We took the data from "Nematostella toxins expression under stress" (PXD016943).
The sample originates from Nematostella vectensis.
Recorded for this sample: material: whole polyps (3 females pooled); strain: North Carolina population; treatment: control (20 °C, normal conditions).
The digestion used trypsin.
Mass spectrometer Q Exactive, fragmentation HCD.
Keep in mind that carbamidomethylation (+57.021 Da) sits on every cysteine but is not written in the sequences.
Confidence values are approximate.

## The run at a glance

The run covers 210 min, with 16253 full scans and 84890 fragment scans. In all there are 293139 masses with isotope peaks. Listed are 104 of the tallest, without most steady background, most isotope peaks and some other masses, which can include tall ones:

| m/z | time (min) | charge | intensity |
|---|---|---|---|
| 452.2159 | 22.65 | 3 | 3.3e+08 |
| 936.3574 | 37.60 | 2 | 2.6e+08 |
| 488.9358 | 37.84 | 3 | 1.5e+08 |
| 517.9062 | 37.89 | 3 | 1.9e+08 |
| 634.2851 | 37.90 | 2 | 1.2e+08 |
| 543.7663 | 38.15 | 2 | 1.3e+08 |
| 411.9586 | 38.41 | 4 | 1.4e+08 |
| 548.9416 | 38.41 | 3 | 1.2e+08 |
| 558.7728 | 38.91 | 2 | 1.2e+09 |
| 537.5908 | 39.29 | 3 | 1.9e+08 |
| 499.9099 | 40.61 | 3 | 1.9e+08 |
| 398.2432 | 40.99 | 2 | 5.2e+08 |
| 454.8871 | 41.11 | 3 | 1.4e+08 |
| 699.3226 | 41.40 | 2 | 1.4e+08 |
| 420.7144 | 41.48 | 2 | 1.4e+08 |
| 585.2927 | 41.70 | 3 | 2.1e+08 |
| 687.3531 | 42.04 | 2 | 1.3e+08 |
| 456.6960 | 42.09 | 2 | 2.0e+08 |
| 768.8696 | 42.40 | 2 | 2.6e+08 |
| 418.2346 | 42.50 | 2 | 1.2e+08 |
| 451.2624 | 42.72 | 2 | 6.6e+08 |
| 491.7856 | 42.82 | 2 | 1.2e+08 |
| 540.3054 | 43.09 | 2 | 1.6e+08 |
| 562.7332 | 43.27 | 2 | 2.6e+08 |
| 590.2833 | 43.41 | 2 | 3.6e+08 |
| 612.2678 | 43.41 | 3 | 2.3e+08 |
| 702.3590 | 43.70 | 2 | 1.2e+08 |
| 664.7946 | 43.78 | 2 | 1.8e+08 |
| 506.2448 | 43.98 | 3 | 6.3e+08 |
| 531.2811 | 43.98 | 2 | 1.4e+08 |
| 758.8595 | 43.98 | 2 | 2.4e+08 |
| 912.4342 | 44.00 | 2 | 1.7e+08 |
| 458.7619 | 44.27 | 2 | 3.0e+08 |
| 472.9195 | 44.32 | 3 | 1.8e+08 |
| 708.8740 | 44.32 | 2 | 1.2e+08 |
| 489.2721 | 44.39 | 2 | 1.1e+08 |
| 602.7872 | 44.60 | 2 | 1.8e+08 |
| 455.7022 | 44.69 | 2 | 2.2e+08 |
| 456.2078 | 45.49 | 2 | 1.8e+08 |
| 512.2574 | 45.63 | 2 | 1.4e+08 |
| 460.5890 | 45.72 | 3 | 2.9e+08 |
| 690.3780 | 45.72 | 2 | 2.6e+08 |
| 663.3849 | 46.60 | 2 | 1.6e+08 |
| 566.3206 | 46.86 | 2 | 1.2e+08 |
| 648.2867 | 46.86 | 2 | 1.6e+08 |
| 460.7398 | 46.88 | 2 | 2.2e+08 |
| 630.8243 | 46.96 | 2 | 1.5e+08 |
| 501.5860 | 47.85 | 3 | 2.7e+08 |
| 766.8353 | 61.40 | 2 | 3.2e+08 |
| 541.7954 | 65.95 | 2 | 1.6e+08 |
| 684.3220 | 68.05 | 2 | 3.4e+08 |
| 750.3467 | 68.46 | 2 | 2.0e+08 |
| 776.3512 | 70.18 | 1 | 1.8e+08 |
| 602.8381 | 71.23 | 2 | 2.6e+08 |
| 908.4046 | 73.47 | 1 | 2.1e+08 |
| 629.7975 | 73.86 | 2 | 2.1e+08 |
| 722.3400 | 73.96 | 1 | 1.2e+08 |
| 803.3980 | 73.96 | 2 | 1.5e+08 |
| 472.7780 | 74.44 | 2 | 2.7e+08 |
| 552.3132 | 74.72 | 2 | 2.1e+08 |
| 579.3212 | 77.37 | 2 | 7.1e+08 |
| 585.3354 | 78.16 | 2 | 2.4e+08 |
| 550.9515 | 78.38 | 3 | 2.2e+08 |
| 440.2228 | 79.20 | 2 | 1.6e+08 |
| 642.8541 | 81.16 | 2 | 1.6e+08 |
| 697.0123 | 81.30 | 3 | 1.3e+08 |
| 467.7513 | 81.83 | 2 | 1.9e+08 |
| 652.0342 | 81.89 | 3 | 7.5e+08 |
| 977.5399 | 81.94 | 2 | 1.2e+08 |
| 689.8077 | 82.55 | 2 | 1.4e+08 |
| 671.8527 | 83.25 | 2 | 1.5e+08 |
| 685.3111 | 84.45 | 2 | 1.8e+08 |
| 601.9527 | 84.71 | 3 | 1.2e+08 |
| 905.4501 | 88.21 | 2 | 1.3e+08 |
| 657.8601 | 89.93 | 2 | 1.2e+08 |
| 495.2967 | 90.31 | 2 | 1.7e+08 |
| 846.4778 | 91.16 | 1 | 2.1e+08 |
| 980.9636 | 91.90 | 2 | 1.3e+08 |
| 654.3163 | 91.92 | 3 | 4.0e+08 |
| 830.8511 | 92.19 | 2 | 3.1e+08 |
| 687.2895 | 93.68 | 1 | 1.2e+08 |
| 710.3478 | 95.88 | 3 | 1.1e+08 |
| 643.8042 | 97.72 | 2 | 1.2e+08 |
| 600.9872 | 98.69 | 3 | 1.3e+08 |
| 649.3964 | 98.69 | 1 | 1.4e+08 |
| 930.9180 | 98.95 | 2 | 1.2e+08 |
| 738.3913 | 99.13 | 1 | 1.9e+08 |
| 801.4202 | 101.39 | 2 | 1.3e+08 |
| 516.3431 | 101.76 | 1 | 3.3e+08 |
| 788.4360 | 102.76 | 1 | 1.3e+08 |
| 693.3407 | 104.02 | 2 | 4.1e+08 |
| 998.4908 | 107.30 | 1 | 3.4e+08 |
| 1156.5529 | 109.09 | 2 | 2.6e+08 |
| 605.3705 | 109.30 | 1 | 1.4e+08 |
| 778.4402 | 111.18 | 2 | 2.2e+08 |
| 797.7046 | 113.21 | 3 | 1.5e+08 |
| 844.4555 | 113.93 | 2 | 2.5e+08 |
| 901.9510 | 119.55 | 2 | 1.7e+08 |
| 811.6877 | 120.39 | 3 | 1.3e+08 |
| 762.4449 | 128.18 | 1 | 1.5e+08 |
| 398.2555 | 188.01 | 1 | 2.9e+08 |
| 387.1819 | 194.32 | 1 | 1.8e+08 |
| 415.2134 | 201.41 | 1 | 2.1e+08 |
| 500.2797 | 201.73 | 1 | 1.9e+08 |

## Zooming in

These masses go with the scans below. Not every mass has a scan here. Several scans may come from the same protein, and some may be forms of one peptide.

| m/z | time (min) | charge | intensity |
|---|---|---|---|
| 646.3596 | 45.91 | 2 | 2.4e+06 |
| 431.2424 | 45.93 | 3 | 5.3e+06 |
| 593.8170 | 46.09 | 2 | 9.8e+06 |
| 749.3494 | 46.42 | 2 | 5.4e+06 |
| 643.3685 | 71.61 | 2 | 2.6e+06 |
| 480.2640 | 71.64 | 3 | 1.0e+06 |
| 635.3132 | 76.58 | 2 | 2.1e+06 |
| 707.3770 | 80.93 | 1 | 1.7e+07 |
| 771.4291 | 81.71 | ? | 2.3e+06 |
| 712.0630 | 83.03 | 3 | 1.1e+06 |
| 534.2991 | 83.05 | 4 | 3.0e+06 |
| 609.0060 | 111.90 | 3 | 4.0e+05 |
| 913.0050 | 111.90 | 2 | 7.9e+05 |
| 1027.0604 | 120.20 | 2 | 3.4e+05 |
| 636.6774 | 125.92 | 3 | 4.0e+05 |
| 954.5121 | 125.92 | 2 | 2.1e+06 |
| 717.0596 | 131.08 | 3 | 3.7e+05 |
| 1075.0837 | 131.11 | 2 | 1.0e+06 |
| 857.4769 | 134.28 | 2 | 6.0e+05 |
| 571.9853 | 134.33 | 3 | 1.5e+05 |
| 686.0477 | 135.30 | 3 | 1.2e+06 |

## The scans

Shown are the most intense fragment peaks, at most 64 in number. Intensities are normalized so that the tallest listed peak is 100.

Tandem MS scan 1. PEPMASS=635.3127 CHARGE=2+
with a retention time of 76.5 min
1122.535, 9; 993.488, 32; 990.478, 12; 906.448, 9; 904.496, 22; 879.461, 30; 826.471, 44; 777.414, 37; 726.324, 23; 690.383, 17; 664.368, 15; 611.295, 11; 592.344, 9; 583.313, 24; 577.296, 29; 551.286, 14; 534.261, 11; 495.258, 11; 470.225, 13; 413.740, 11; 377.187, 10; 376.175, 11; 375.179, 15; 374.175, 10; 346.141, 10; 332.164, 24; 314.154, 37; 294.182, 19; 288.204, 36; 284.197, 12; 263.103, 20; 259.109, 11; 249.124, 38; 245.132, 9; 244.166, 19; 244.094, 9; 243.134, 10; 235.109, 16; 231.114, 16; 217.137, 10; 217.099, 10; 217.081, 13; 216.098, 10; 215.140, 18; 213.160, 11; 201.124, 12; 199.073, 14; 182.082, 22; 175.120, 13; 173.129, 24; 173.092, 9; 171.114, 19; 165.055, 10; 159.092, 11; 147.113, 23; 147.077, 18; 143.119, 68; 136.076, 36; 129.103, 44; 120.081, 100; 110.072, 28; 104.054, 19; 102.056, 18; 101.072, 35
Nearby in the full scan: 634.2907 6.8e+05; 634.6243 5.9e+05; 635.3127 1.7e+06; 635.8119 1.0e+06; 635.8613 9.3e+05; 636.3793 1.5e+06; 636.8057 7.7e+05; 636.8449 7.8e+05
Marked peaks:
| m/z | ion |
|---|---|
| 175.120 | y1 |
| 288.204 | y2 |
| 577.296 | y5 |
| 690.383 | y6 |
| 777.414 | y7 |
| 906.448 | y8 |
| 993.488 | y9 |
| 259.109 | b2-H2O |
| 346.141 | b3-H2O |
| 102.056 | a1 |
| 249.124 | a2 |
| 120.081 | F immonium |
Plausible peptides:
#1 EFSESLSSDIR	90%
Protein: Phosphatase PP2A regulatory subunit A/Splicing factor 3B subunit 1-like HEAT repeat domain-containing protein (NEMVEDRAFT_v1g237453, A7SRI7)

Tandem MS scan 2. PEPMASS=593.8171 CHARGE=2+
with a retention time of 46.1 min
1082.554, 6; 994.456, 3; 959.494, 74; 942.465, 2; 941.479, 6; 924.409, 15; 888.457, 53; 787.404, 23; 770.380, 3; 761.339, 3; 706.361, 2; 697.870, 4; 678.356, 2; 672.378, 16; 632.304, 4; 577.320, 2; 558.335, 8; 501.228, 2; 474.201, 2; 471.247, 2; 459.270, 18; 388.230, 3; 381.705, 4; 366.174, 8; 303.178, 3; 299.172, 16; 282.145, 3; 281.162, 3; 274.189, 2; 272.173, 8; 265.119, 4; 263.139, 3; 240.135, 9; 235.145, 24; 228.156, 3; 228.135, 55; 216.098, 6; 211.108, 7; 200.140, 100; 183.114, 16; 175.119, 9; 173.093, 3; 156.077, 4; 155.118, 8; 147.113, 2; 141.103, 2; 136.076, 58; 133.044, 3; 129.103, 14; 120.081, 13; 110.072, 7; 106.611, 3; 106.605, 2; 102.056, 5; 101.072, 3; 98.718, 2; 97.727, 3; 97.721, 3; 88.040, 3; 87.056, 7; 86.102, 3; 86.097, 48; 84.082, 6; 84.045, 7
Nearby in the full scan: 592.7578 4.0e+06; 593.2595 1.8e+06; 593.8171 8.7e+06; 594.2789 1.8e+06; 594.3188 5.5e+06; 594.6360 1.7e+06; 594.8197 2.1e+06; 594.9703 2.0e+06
Marked peaks:
| m/z | ion |
|---|---|
| 175.119 | y1 |
| 274.189 | y2 |
| 388.230 | y3 |
| 459.270 | y4 |
| 558.335 | y5 |
| 672.378 | y6 |
| 787.404 | y7 |
| 888.457 | y8 |
| 959.494 | y9 |
| 228.135 | b2 |
| 299.172 | b3 |
| 770.380 | y7-NH3 |
| 941.479 | y9-H2O |
| 942.465 | y9-NH3 |
| 471.247 | y9-H2O++ |
| 211.108 | b2-NH3 |
| 281.162 | b3-H2O |
| 282.145 | b3-NH3 |
| 87.056 | a1 |
| 200.140 | a2 |
| 173.093 | AT internal |
| 86.097 | L/I immonium |
| 88.040 | D immonium |
Plausible peptides:
#1 NLATDNVANVR	99%
Protein: Phosphatase PP2A regulatory subunit A/Splicing factor 3B subunit 1-like HEAT repeat domain-containing protein (NEMVEDRAFT_v1g237453, A7SRI7)

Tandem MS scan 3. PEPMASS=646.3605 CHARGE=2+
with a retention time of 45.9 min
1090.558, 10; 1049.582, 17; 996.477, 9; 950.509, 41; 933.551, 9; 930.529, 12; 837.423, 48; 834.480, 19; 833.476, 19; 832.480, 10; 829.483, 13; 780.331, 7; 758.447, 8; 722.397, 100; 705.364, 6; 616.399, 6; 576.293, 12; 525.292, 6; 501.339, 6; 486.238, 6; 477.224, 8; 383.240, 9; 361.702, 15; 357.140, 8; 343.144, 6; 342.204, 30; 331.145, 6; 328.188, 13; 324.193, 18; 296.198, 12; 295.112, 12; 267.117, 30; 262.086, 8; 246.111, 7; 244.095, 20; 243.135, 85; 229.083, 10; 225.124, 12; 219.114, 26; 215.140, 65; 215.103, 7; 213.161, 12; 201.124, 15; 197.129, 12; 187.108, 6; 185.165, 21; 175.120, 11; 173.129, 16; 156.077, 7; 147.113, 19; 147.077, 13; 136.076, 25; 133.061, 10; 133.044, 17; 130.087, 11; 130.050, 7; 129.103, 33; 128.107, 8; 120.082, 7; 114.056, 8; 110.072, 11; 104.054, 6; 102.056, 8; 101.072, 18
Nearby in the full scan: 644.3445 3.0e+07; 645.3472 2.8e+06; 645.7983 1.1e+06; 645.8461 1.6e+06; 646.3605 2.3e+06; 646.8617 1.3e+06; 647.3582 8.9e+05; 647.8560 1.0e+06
Marked peaks:
| m/z | ion |
|---|---|
| 147.113 | y1 |
| 383.240 | y3 |
| 722.397 | y6 |
| 361.702 | y6++ |
| 837.423 | y7 |
| 950.509 | y8 |
| 1049.582 | y9 |
| 525.292 | y9++ |
| 243.135 | b2 |
| 342.204 | b3 |
| 129.103 | y1-H2O |
| 130.087 | y1-NH3 |
| 705.364 | y6-NH3 |
| 225.124 | b2-H2O |
| 324.193 | b3-H2O |
| 102.056 | a1 |
| 215.140 | a2 |
| 185.165 | LV-CO internal |
| 213.161 | LV internal |
| 328.188 | VID internal |
| 477.224 | PNQH internal |
| 576.293 | PNQHV internal |
| 101.072 | Q immonium |
| 110.072 | H immonium |
Plausible peptides:
#1 ELVIDPNQHVK	99%
Protein: Phosphatase PP2A regulatory subunit A/Splicing factor 3B subunit 1-like HEAT repeat domain-containing protein (NEMVEDRAFT_v1g237453, A7SRI7)

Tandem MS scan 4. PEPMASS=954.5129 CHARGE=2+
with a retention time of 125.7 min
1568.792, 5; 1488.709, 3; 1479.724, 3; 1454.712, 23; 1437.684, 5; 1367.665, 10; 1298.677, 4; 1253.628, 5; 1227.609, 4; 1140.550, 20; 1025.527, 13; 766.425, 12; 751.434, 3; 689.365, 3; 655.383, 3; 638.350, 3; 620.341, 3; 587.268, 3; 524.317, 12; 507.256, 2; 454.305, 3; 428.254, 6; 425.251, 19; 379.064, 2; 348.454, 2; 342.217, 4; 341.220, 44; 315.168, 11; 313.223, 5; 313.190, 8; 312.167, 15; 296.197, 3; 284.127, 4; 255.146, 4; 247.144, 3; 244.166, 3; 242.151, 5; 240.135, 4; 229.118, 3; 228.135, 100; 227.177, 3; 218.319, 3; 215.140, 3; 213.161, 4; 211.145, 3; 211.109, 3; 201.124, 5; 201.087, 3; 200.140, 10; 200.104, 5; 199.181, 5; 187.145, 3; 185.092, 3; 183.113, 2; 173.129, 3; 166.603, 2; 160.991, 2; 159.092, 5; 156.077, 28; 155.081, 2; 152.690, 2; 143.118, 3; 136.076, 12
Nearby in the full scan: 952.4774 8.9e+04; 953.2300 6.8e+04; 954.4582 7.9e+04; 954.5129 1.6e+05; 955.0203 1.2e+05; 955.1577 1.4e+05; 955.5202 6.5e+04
Marked peaks:
| m/z | ion |
|---|---|
| 156.077 | y1 |
| 255.146 | y2 |
| 312.167 | y3 |
| 425.251 | y4 |
| 524.317 | y5 |
| 766.425 | y7 |
| 1025.527 | y9 |
| 1140.550 | y10 |
| 1253.628 | y11 |
| 1367.665 | y12 |
| 1454.712 | y13 |
| 228.135 | b2 |
| 341.220 | b3 |
| 454.305 | b4 |
| 655.383 | b6 |
| 1437.684 | y13-NH3 |
| 211.109 | b2-NH3 |
| 638.350 | b6-NH3 |
| 751.434 | b7-NH3 |
| 200.140 | a2 |
| 313.223 | a3 |
| 173.129 | IS-CO internal |
| 183.113 | IS-H2O internal |
| 199.181 | II-CO internal |
| 201.124 | IS internal |
| 213.161 | VI internal |
| 227.177 | II internal |
| 229.118 | LD internal |
| 315.168 | ISN internal |
| 428.254 | NIIS internal |
Plausible peptides:
#1 LNIISNLDCVNQVIGVH	99%
Protein: Phosphatase PP2A regulatory subunit A/Splicing factor 3B subunit 1-like HEAT repeat domain-containing protein (NEMVEDRAFT_v1g237453, A7SRI7)

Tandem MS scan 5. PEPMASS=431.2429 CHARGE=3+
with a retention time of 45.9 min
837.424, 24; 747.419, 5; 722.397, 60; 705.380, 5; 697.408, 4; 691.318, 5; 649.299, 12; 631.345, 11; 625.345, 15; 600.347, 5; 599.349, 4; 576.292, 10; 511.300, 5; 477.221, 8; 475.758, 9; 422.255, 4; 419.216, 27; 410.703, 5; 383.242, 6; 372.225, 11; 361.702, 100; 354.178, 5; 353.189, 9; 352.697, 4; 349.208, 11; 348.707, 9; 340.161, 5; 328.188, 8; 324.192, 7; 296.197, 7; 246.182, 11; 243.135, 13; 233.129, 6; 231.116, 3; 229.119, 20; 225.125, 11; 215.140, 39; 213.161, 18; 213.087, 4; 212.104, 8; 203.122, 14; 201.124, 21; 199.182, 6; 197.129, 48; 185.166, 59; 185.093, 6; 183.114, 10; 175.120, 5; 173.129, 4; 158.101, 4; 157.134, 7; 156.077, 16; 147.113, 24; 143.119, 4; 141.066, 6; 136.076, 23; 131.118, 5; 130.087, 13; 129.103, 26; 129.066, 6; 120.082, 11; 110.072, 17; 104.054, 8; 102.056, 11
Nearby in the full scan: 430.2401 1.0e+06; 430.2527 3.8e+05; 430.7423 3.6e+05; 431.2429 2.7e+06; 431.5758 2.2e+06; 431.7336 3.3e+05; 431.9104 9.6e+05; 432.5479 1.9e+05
Same neutral mass as scan 3, in a different charge state and at about the same time. Shared peaks include scan 3's b2, y1, y3, y6, y6++ and y7.
Marked peaks:
| m/z | ion |
|---|---|
| 147.113 | y1 |
| 246.182 | y2 |
| 383.242 | y3 |
| 511.300 | y4 |
| 625.345 | y5 |
| 722.397 | y6 |
| 361.702 | y6++ |
| 837.424 | y7 |
| 419.216 | y7++ |
| 475.758 | y8++ |
| 243.135 | b2 |
| 129.103 | y1-H2O |
| 130.087 | y1-NH3 |
| 353.189 | y6-NH3++ |
| 410.703 | y7-NH3++ |
| 225.125 | b2-H2O |
| 324.192 | b3-H2O |
| 102.056 | a1 |
| 215.140 | a2 |
| 185.093 | DP-CO internal |
| 185.166 | LV-CO internal |
| 201.124 | ID-CO internal |
| 212.104 | PN internal |
| 213.087 | DP internal |
| 213.161 | LV internal |
| 229.119 | ID internal |
| 328.188 | VID internal |
| 340.161 | PNQ internal |
| 477.221 | PNQH internal |
| 576.292 | PNQHV internal |
| 110.072 | H immonium |
Plausible peptides:
#1 ELVIDPNQHVK	99%
Protein: Phosphatase PP2A regulatory subunit A/Splicing factor 3B subunit 1-like HEAT repeat domain-containing protein (NEMVEDRAFT_v1g237453, A7SRI7)

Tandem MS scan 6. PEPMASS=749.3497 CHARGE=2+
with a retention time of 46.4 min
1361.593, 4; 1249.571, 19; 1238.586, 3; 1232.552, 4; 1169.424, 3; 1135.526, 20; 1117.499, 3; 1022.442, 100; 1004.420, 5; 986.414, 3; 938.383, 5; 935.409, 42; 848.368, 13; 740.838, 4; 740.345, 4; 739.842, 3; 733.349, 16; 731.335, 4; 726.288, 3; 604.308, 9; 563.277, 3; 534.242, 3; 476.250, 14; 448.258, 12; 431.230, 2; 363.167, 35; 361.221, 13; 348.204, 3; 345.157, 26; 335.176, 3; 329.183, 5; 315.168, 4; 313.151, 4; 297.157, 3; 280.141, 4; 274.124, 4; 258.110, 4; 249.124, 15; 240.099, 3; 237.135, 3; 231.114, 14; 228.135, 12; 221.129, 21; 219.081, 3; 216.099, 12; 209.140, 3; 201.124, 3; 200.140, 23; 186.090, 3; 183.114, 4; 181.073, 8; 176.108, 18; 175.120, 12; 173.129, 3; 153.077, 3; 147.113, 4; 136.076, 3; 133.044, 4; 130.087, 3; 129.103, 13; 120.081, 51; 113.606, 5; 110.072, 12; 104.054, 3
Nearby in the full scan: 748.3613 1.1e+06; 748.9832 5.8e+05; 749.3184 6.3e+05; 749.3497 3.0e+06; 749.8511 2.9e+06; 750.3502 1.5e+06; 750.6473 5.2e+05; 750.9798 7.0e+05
Marked peaks:
| m/z | ion |
|---|---|
| 175.120 | y1 |
| 361.221 | y3 |
| 604.308 | y5 |
| 733.349 | y6 |
| 935.409 | y8 |
| 1135.526 | y10 |
| 1249.571 | y11 |
| 249.124 | b2 |
| 363.167 | b3 |
| 476.250 | b4 |
| 1022.442 | b9 |
| 1232.552 | y11-NH3 |
| 231.114 | b2-H2O |
| 345.157 | b3-H2O |
| 221.129 | a2 |
| 335.176 | a3 |
| 448.258 | a4 |
| 740.345 | precursor-H2O++ |
| 740.838 | precursor-NH3++ |
| 173.129 | LS-CO internal |
| 183.114 | LS-H2O internal |
| 200.140 | NL-CO internal |
| 201.124 | LS internal |
| 216.099 | TN internal |
| 228.135 | NL internal |
| 240.099 | EQ-H2O internal |
| 258.110 | EQ internal |
| 297.157 | NLS-H2O internal |
| 315.168 | NLS internal |
| 329.183 | TNL internal |
| 120.081 | F immonium |
Plausible peptides:
#1 FTNLSSDEQDSVR	99%
Protein: Phosphatase PP2A regulatory subunit A/Splicing factor 3B subunit 1-like HEAT repeat domain-containing protein (NEMVEDRAFT_v1g237453, A7SRI7)

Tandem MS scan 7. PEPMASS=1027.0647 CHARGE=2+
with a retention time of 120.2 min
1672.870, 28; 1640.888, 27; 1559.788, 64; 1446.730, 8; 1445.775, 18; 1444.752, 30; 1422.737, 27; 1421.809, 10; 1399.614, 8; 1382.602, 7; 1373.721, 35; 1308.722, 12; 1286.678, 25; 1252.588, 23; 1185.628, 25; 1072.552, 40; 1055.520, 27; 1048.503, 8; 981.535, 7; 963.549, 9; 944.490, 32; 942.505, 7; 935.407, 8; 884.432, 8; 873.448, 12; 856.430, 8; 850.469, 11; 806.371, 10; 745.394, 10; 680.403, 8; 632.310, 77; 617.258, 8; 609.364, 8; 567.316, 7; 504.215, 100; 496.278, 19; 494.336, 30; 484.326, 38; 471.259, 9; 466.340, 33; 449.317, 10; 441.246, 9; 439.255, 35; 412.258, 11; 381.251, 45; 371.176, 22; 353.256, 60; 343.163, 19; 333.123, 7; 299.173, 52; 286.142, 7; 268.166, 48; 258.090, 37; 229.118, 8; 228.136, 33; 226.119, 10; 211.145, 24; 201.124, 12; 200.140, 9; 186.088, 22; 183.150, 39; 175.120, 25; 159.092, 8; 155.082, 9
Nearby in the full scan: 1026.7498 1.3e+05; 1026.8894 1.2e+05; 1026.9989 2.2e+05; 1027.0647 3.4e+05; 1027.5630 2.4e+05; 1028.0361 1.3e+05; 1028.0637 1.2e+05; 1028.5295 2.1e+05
Marked peaks:
| m/z | ion |
|---|---|
| 504.215 | y4 |
| 632.310 | y5 |
| 745.394 | y6 |
| 873.448 | y7 |
| 944.490 | y8 |
| 1072.552 | y9 |
| 1185.628 | y10 |
| 1286.678 | y11 |
| 1373.721 | y12 |
| 1444.752 | y13 |
| 1559.788 | y14 |
| 1672.870 | y15 |
| 268.166 | b3 |
| 381.251 | b4 |
| 494.336 | b5 |
| 609.364 | b6 |
| 680.403 | b7 |
| 1308.722 | b13 |
| 1421.809 | b14 |
| 229.118 | y2-H2O |
| 856.430 | y7-NH3 |
| 1055.520 | y9-NH3 |
| 850.469 | b9-H2O |
| 963.549 | b10-H2O |
| 353.256 | a4 |
| 466.340 | a5 |
| 155.082 | GP internal |
| 183.150 | PL-CO internal |
| 211.145 | PL internal |
| 258.090 | PC internal |
| 371.176 | PCL internal |
| 439.255 | PLLD internal |
| 441.246 | IQAQ internal |
Plausible peptides:
#1 IGPLLDASTIQAQIKPCLD	99%
Protein: Phosphatase PP2A regulatory subunit A/Splicing factor 3B subunit 1-like HEAT repeat domain-containing protein (NEMVEDRAFT_v1g237453, A7SRI7)

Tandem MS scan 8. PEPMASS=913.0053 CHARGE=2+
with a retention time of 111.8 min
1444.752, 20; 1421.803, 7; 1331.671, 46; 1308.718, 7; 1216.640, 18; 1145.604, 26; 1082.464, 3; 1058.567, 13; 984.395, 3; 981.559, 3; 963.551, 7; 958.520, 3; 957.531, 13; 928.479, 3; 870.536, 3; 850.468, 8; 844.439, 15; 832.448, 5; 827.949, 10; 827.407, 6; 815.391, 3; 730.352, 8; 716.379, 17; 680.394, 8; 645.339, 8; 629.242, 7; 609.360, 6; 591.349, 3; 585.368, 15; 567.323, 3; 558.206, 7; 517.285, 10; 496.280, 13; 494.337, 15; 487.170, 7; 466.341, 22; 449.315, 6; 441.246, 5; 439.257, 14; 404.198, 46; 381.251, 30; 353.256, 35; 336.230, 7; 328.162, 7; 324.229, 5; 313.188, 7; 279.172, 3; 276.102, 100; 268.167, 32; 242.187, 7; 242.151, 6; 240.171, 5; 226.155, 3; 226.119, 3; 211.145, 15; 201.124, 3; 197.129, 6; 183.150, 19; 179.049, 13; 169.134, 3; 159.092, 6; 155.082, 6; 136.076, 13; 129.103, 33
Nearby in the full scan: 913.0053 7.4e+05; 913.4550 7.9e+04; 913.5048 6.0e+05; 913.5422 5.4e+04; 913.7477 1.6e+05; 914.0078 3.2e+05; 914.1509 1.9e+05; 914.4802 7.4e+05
Against scan 7, the neutral mass is about 228.12 Da lighter. Shared peaks include scan 7's b3, b4, b5, b6, b7, b13 and b14. Moved by the same mass: scan 7's y4 to 276.102 (y2 here), y5 to 404.198 (y3 here), y6 to 517.285 (y4 here), y7 to 645.339 (y5 here), y8 to 716.379 (y6 here).
Marked peaks:
| m/z | ion |
|---|---|
| 179.049 | y1 |
| 276.102 | y2 |
| 404.198 | y3 |
| 517.285 | y4 |
| 645.339 | y5 |
| 716.379 | y6 |
| 844.439 | y7 |
| 957.531 | y8 |
| 1058.567 | y9 |
| 1145.604 | y10 |
| 1216.640 | y11 |
| 1331.671 | y12 |
| 1444.752 | y13 |
| 827.949 | y15++ |
| 268.167 | b3 |
| 381.251 | b4 |
| 494.337 | b5 |
| 609.360 | b6 |
| 680.394 | b7 |
| 981.559 | b10 |
| 1308.718 | b13 |
| 1421.803 | b14 |
| 827.407 | y7-NH3 |
| 591.349 | b6-H2O |
| 850.468 | b9-H2O |
| 963.551 | b10-H2O |
| 240.171 | a3 |
| 353.256 | a4 |
| 466.341 | a5 |
| 155.082 | GP internal |
| 183.150 | PL-CO internal |
| 211.145 | PL internal |
| 226.155 | KP internal |
| 242.151 | IQ internal |
| 242.187 | IK internal |
| 313.188 | IQA internal |
| 324.229 | PLL internal |
| 328.162 | QAQ internal |
| 439.257 | PLLD internal |
| 441.246 | IQAQ internal |
Plausible peptides:
#1 IGPLLDASTIQAQIKPC	99%
Protein: Phosphatase PP2A regulatory subunit A/Splicing factor 3B subunit 1-like HEAT repeat domain-containing protein (NEMVEDRAFT_v1g237453, A7SRI7)

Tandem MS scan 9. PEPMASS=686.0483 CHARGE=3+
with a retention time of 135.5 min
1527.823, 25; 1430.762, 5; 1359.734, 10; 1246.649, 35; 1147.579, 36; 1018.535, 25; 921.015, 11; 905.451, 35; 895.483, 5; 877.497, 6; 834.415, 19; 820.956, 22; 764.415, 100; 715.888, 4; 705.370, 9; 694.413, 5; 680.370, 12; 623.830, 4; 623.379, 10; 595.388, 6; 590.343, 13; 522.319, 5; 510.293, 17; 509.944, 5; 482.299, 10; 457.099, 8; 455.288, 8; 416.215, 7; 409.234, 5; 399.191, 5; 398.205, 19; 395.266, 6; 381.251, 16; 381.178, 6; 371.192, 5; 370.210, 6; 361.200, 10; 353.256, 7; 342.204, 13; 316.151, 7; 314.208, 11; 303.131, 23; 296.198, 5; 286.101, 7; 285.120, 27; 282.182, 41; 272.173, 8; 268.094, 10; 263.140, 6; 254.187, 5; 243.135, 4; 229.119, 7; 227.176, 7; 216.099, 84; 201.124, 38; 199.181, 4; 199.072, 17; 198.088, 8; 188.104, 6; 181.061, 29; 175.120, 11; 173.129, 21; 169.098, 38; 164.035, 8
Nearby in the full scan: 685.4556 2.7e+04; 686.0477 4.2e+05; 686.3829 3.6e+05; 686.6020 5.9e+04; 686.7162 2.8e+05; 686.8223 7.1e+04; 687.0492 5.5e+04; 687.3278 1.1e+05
Marked peaks:
| m/z | ion |
|---|---|
| 175.120 | y1 |
| 361.200 | y2 |
| 590.343 | y4 |
| 705.370 | y5 |
| 834.415 | y6 |
| 905.451 | y7 |
| 1018.535 | y8 |
| 1147.579 | y9 |
| 1246.649 | y10 |
| 623.830 | y10++ |
| 1359.734 | y11 |
| 680.370 | y11++ |
| 1430.762 | y12 |
| 715.888 | y12++ |
| 1527.823 | y13 |
| 764.415 | y13++ |
| 820.956 | y14++ |
| 877.497 | y15++ |
| 921.015 | y16++ |
| 216.099 | b2 |
| 303.131 | b3 |
| 416.215 | b4 |
| 198.088 | b2-H2O |
| 199.072 | b2-NH3 |
| 285.120 | b3-H2O |
| 286.101 | b3-NH3 |
| 398.205 | b4-H2O |
| 399.191 | b4-NH3 |
| 188.104 | a2 |
| 169.098 | PA internal |
| 173.129 | SL-CO internal |
| 199.181 | LL-CO internal |
| 201.124 | SL internal |
| 227.176 | LL internal |
| 229.119 | VE internal |
| 243.135 | EL internal |
| 282.182 | LPA internal |
| 296.198 | SLL-H2O internal |
| 314.208 | SLL internal |
| 342.204 | IVE internal |
| 381.251 | PAIV internal |
| 395.266 | LLPA internal |
| 455.288 | IVEL internal |
| 510.293 | PAIVE internal |
| 623.379 | PAIVEL internal |
Plausible peptides:
#1 SQSLLPAIVELAEDTKWR	99%
Protein: Phosphatase PP2A regulatory subunit A/Splicing factor 3B subunit 1-like HEAT repeat domain-containing protein (NEMVEDRAFT_v1g237453, A7SRI7)

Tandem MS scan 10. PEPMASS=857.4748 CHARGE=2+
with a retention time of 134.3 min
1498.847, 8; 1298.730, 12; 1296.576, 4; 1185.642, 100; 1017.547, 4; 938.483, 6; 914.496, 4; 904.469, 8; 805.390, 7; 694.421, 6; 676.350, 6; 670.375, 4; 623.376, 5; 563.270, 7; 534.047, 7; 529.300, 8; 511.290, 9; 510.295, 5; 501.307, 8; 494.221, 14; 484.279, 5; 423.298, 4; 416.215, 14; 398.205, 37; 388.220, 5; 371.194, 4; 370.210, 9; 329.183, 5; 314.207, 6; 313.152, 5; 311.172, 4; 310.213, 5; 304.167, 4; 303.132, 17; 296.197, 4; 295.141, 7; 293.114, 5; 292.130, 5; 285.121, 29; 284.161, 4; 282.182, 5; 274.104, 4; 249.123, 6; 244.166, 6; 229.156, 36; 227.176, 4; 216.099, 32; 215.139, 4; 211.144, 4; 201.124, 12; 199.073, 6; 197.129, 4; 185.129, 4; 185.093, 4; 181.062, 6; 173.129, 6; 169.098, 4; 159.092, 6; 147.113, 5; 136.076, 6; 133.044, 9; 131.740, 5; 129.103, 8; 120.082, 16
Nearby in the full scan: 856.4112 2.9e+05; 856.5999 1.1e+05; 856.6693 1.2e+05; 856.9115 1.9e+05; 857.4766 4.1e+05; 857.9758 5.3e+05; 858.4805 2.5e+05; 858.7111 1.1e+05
Against scan 9, the neutral mass is about 342.19 Da lighter. Shared peaks include that scan's b2, b3 and b4. Shifted by that mass: scan 9's y7 to 563.270 (y5 here), y8 to 676.350 (y6 here), y9 to 805.390 (y7 here), y10 to 904.469 (y8 here), y11 to 1017.547 (y9 here).
Marked peaks:
| m/z | ion |
|---|---|
| 147.113 | y1 |
| 563.270 | y5 |
| 676.350 | y6 |
| 805.390 | y7 |
| 904.469 | y8 |
| 1017.547 | y9 |
| 1185.642 | y11 |
| 1298.730 | y12 |
| 1498.847 | y14 |
| 216.099 | b2 |
| 303.132 | b3 |
| 416.215 | b4 |
| 529.300 | b5 |
| 129.103 | y1-H2O |
| 199.073 | b2-NH3 |
| 285.121 | b3-H2O |
| 398.205 | b4-H2O |
| 511.290 | b5-H2O |
| 388.220 | a4 |
| 501.307 | a5 |
| 169.098 | PA internal |
| 173.129 | SL-CO internal |
| 185.129 | AI internal |
| 201.124 | SL internal |
| 211.144 | LP internal |
| 227.176 | LL internal |
| 282.182 | LPA internal |
| 296.197 | SLL-H2O internal |
| 311.172 | QSL-H2O internal |
| 314.207 | SLL internal |
| 329.183 | QSL internal |
| 510.295 | PAIVE internal |
| 623.376 | PAIVEL internal |
Plausible peptides:
#1 SQSLLPAIVELAEDTK	99%
Protein: Phosphatase PP2A regulatory subunit A/Splicing factor 3B subunit 1-like HEAT repeat domain-containing protein (NEMVEDRAFT_v1g237453, A7SRI7)

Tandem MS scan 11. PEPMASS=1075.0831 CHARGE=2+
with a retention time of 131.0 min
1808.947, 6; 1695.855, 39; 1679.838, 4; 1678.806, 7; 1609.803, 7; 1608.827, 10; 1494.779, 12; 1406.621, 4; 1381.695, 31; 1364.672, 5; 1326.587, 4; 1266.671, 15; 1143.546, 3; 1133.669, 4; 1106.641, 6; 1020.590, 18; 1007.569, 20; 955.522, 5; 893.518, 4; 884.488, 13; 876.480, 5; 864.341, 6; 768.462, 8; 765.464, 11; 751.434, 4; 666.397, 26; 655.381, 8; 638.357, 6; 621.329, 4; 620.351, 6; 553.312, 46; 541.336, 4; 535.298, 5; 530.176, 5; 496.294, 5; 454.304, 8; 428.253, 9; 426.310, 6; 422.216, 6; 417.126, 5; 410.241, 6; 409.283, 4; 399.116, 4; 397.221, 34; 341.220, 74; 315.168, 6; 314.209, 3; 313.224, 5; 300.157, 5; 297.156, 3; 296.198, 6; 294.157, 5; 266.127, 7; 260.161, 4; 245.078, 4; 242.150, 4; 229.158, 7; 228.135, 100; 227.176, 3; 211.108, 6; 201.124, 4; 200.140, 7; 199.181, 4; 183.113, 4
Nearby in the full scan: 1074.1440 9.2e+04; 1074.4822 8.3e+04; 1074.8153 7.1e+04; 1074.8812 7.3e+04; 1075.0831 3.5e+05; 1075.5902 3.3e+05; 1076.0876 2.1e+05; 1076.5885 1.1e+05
Relative to scan 4, the neutral mass is about 241.14 Da heavier. Shared peaks include that scan's b2, b3, b4 and b6. Shifted by that mass: scan 4's y1 to 397.221 (y3 here), y2 to 496.294 (y4 here), y3 to 553.312 (y5 here), y4 to 666.397 (y6 here), y5 to 765.464 (y7 here).
Marked peaks:
| m/z | ion |
|---|---|
| 260.161 | y2 |
| 397.221 | y3 |
| 496.294 | y4 |
| 553.312 | y5 |
| 666.397 | y6 |
| 765.464 | y7 |
| 893.518 | y8 |
| 1007.569 | y9 |
| 1106.641 | y10 |
| 1266.671 | y11 |
| 1381.695 | y12 |
| 1494.779 | y13 |
| 1608.827 | y14 |
| 1695.855 | y15 |
| 1808.947 | y16 |
| 228.135 | b2 |
| 341.220 | b3 |
| 454.304 | b4 |
| 541.336 | b5 |
| 655.381 | b6 |
| 768.462 | b7 |
| 242.150 | y2-H2O |
| 1364.672 | y12-NH3 |
| 211.108 | b2-NH3 |
| 638.357 | b6-NH3 |
| 751.434 | b7-NH3 |
| 200.140 | a2 |
| 313.224 | a3 |
| 426.310 | a4 |
| 183.113 | IS-H2O internal |
| 199.181 | II-CO internal |
| 201.124 | IS internal |
| 227.176 | II internal |
| 266.127 | HQ internal |
| 294.157 | GVH internal |
| 296.198 | IIS-H2O internal |
| 297.156 | ISN-H2O internal |
| 314.209 | IIS internal |
| 315.168 | ISN internal |
| 422.216 | GVHQ internal |
| 428.253 | NIIS internal |
Plausible peptides:
#1 LNIISNLDCVNQVIGVHQL	99%
Protein: Phosphatase PP2A regulatory subunit A/Splicing factor 3B subunit 1-like HEAT repeat domain-containing protein (NEMVEDRAFT_v1g237453, A7SRI7)

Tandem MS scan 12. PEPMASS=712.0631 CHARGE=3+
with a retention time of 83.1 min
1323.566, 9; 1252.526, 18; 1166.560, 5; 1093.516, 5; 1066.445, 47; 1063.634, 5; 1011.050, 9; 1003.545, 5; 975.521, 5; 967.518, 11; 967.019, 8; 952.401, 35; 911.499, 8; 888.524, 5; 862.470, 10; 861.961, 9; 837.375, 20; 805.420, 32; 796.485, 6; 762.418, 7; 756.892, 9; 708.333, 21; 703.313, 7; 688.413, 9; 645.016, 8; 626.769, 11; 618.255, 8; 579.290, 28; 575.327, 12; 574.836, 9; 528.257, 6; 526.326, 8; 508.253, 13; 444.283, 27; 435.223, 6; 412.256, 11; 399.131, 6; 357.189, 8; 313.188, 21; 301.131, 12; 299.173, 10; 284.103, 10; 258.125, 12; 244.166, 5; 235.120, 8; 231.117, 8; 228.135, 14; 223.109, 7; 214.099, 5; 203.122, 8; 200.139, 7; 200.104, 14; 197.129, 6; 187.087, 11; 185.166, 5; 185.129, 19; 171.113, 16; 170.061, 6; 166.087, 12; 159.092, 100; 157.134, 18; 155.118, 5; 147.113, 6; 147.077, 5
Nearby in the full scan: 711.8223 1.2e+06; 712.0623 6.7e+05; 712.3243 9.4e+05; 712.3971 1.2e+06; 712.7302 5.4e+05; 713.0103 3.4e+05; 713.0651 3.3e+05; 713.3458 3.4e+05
Marked peaks:
| m/z | ion |
|---|---|
| 147.113 | y1 |
| 444.283 | y4 |
| 575.327 | y5 |
| 688.413 | y6 |
| 888.524 | y8 |
| 1003.545 | y9 |
| 756.892 | y13++ |
| 805.420 | y14++ |
| 861.961 | y15++ |
| 911.499 | y16++ |
| 975.521 | y17++ |
| 1011.050 | y18++ |
| 185.129 | b2 |
| 313.188 | b3 |
| 412.256 | b4 |
| 967.019 | y17-NH3++ |
| 157.134 | a2 |
| 299.173 | AQV internal |
| 862.470 | y15++ M+1 |
| 967.518 | y17-NH3++ M+1 |
Plausible peptides:
#1 IAQVLPHEDKDSILMPTVK	99%
Protein: Phosphatase PP2A regulatory subunit A/Splicing factor 3B subunit 1-like HEAT repeat domain-containing protein (NEMVEDRAFT_v1g237453, A7SRI7)

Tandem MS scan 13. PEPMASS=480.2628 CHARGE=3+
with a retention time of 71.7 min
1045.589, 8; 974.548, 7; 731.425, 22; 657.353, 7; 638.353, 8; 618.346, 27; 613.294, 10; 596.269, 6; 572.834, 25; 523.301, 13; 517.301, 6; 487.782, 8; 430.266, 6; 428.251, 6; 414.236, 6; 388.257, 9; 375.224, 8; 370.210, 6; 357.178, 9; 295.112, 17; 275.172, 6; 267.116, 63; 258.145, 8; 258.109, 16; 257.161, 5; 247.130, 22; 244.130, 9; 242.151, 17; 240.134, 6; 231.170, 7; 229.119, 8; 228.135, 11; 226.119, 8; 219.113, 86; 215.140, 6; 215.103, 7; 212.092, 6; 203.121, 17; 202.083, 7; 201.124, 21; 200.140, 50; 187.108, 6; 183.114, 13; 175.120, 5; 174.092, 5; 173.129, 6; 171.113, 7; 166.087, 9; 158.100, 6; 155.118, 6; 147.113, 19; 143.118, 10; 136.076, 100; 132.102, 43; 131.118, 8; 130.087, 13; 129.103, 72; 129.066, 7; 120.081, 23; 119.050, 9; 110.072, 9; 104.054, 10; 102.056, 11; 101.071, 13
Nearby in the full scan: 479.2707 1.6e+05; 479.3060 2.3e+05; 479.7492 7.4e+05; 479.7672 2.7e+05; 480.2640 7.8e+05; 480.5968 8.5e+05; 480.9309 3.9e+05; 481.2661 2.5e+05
Marked peaks:
| m/z | ion |
|---|---|
| 147.113 | y1 |
| 275.172 | y2 |
| 388.257 | y3 |
| 517.301 | y4 |
| 618.346 | y5 |
| 731.425 | y6 |
| 430.266 | y7++ |
| 974.548 | y8 |
| 487.782 | y8++ |
| 1045.589 | y9 |
| 523.301 | y9++ |
| 572.834 | y10++ |
| 638.353 | y11++ |
| 295.112 | b2 |
| 129.103 | y1-H2O |
| 130.087 | y1-NH3 |
| 257.161 | y2-H2O |
| 258.145 | y2-NH3 |
| 267.116 | a2 |
| 414.236 | VADK internal |
| 428.251 | ADKI internal |
| 101.071 | Q immonium |
| 102.056 | E immonium |
| 104.054 | M immonium |
| 136.076 | Y immonium |
Plausible peptides:
#1 YMVADKITELQK	99%
Protein: Phosphatase PP2A regulatory subunit A/Splicing factor 3B subunit 1-like HEAT repeat domain-containing protein (NEMVEDRAFT_v1g237453, A7SRI7)

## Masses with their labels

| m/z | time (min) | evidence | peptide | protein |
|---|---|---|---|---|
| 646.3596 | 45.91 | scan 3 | ELVIDPNQHVK | Phosphatase PP2A regulatory subunit A/Splicing factor 3B subunit 1-like HEAT repeat domain-containing protein (A7SRI7) |
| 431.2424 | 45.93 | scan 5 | ELVIDPNQHVK | Phosphatase PP2A regulatory subunit A/Splicing factor 3B subunit 1-like HEAT repeat domain-containing protein (A7SRI7) |
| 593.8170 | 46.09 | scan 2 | NLATDNVANVR | Phosphatase PP2A regulatory subunit A/Splicing factor 3B subunit 1-like HEAT repeat domain-containing protein (A7SRI7) |
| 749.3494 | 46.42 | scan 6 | FTNLSSDEQDSVR | Phosphatase PP2A regulatory subunit A/Splicing factor 3B subunit 1-like HEAT repeat domain-containing protein (A7SRI7) |
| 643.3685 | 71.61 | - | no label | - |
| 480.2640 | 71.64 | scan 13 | YMVADKITELQK | Phosphatase PP2A regulatory subunit A/Splicing factor 3B subunit 1-like HEAT repeat domain-containing protein (A7SRI7) |
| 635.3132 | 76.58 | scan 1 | EFSESLSSDIR | Phosphatase PP2A regulatory subunit A/Splicing factor 3B subunit 1-like HEAT repeat domain-containing protein (A7SRI7) |
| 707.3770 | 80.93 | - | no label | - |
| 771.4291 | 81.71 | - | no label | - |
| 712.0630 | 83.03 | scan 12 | IAQVLPHEDKDSILMPTVK | Phosphatase PP2A regulatory subunit A/Splicing factor 3B subunit 1-like HEAT repeat domain-containing protein (A7SRI7) |
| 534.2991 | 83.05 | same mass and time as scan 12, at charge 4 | IAQVLPHEDKDSILMPTVK | Phosphatase PP2A regulatory subunit A/Splicing factor 3B subunit 1-like HEAT repeat domain-containing protein (A7SRI7) |
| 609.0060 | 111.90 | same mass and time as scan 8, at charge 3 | IGPLLDASTIQAQIKPC | Phosphatase PP2A regulatory subunit A/Splicing factor 3B subunit 1-like HEAT repeat domain-containing protein (A7SRI7) |
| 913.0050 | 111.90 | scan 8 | IGPLLDASTIQAQIKPC | Phosphatase PP2A regulatory subunit A/Splicing factor 3B subunit 1-like HEAT repeat domain-containing protein (A7SRI7) |
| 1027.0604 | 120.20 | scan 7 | IGPLLDASTIQAQIKPCLD | Phosphatase PP2A regulatory subunit A/Splicing factor 3B subunit 1-like HEAT repeat domain-containing protein (A7SRI7) |
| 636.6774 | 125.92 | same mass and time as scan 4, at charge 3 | LNIISNLDCVNQVIGVH | Phosphatase PP2A regulatory subunit A/Splicing factor 3B subunit 1-like HEAT repeat domain-containing protein (A7SRI7) |
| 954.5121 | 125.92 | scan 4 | LNIISNLDCVNQVIGVH | Phosphatase PP2A regulatory subunit A/Splicing factor 3B subunit 1-like HEAT repeat domain-containing protein (A7SRI7) |
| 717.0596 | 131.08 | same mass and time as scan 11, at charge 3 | LNIISNLDCVNQVIGVHQL | Phosphatase PP2A regulatory subunit A/Splicing factor 3B subunit 1-like HEAT repeat domain-containing protein (A7SRI7) |
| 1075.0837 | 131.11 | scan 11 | LNIISNLDCVNQVIGVHQL | Phosphatase PP2A regulatory subunit A/Splicing factor 3B subunit 1-like HEAT repeat domain-containing protein (A7SRI7) |
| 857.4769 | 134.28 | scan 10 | SQSLLPAIVELAEDTK | Phosphatase PP2A regulatory subunit A/Splicing factor 3B subunit 1-like HEAT repeat domain-containing protein (A7SRI7) |
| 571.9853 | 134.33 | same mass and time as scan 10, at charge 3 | SQSLLPAIVELAEDTK | Phosphatase PP2A regulatory subunit A/Splicing factor 3B subunit 1-like HEAT repeat domain-containing protein (A7SRI7) |
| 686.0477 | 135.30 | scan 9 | SQSLLPAIVELAEDTKWR | Phosphatase PP2A regulatory subunit A/Splicing factor 3B subunit 1-like HEAT repeat domain-containing protein (A7SRI7) |

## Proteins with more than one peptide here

- Scans 1, 2, 3, 4, 5, 6, 7, 8, 9, 10, 11, 12 and 13: 12 peptides of Phosphatase PP2A regulatory subunit A/Splicing factor 3B subunit 1-like HEAT repeat domain-containing protein (NEMVEDRAFT_v1g237453, A7SRI7). These scans cover residues 209-221, 231-249, 261-272, 308-318, 332-342, 382-418, 527-537 and 547-565 of its 586 residues.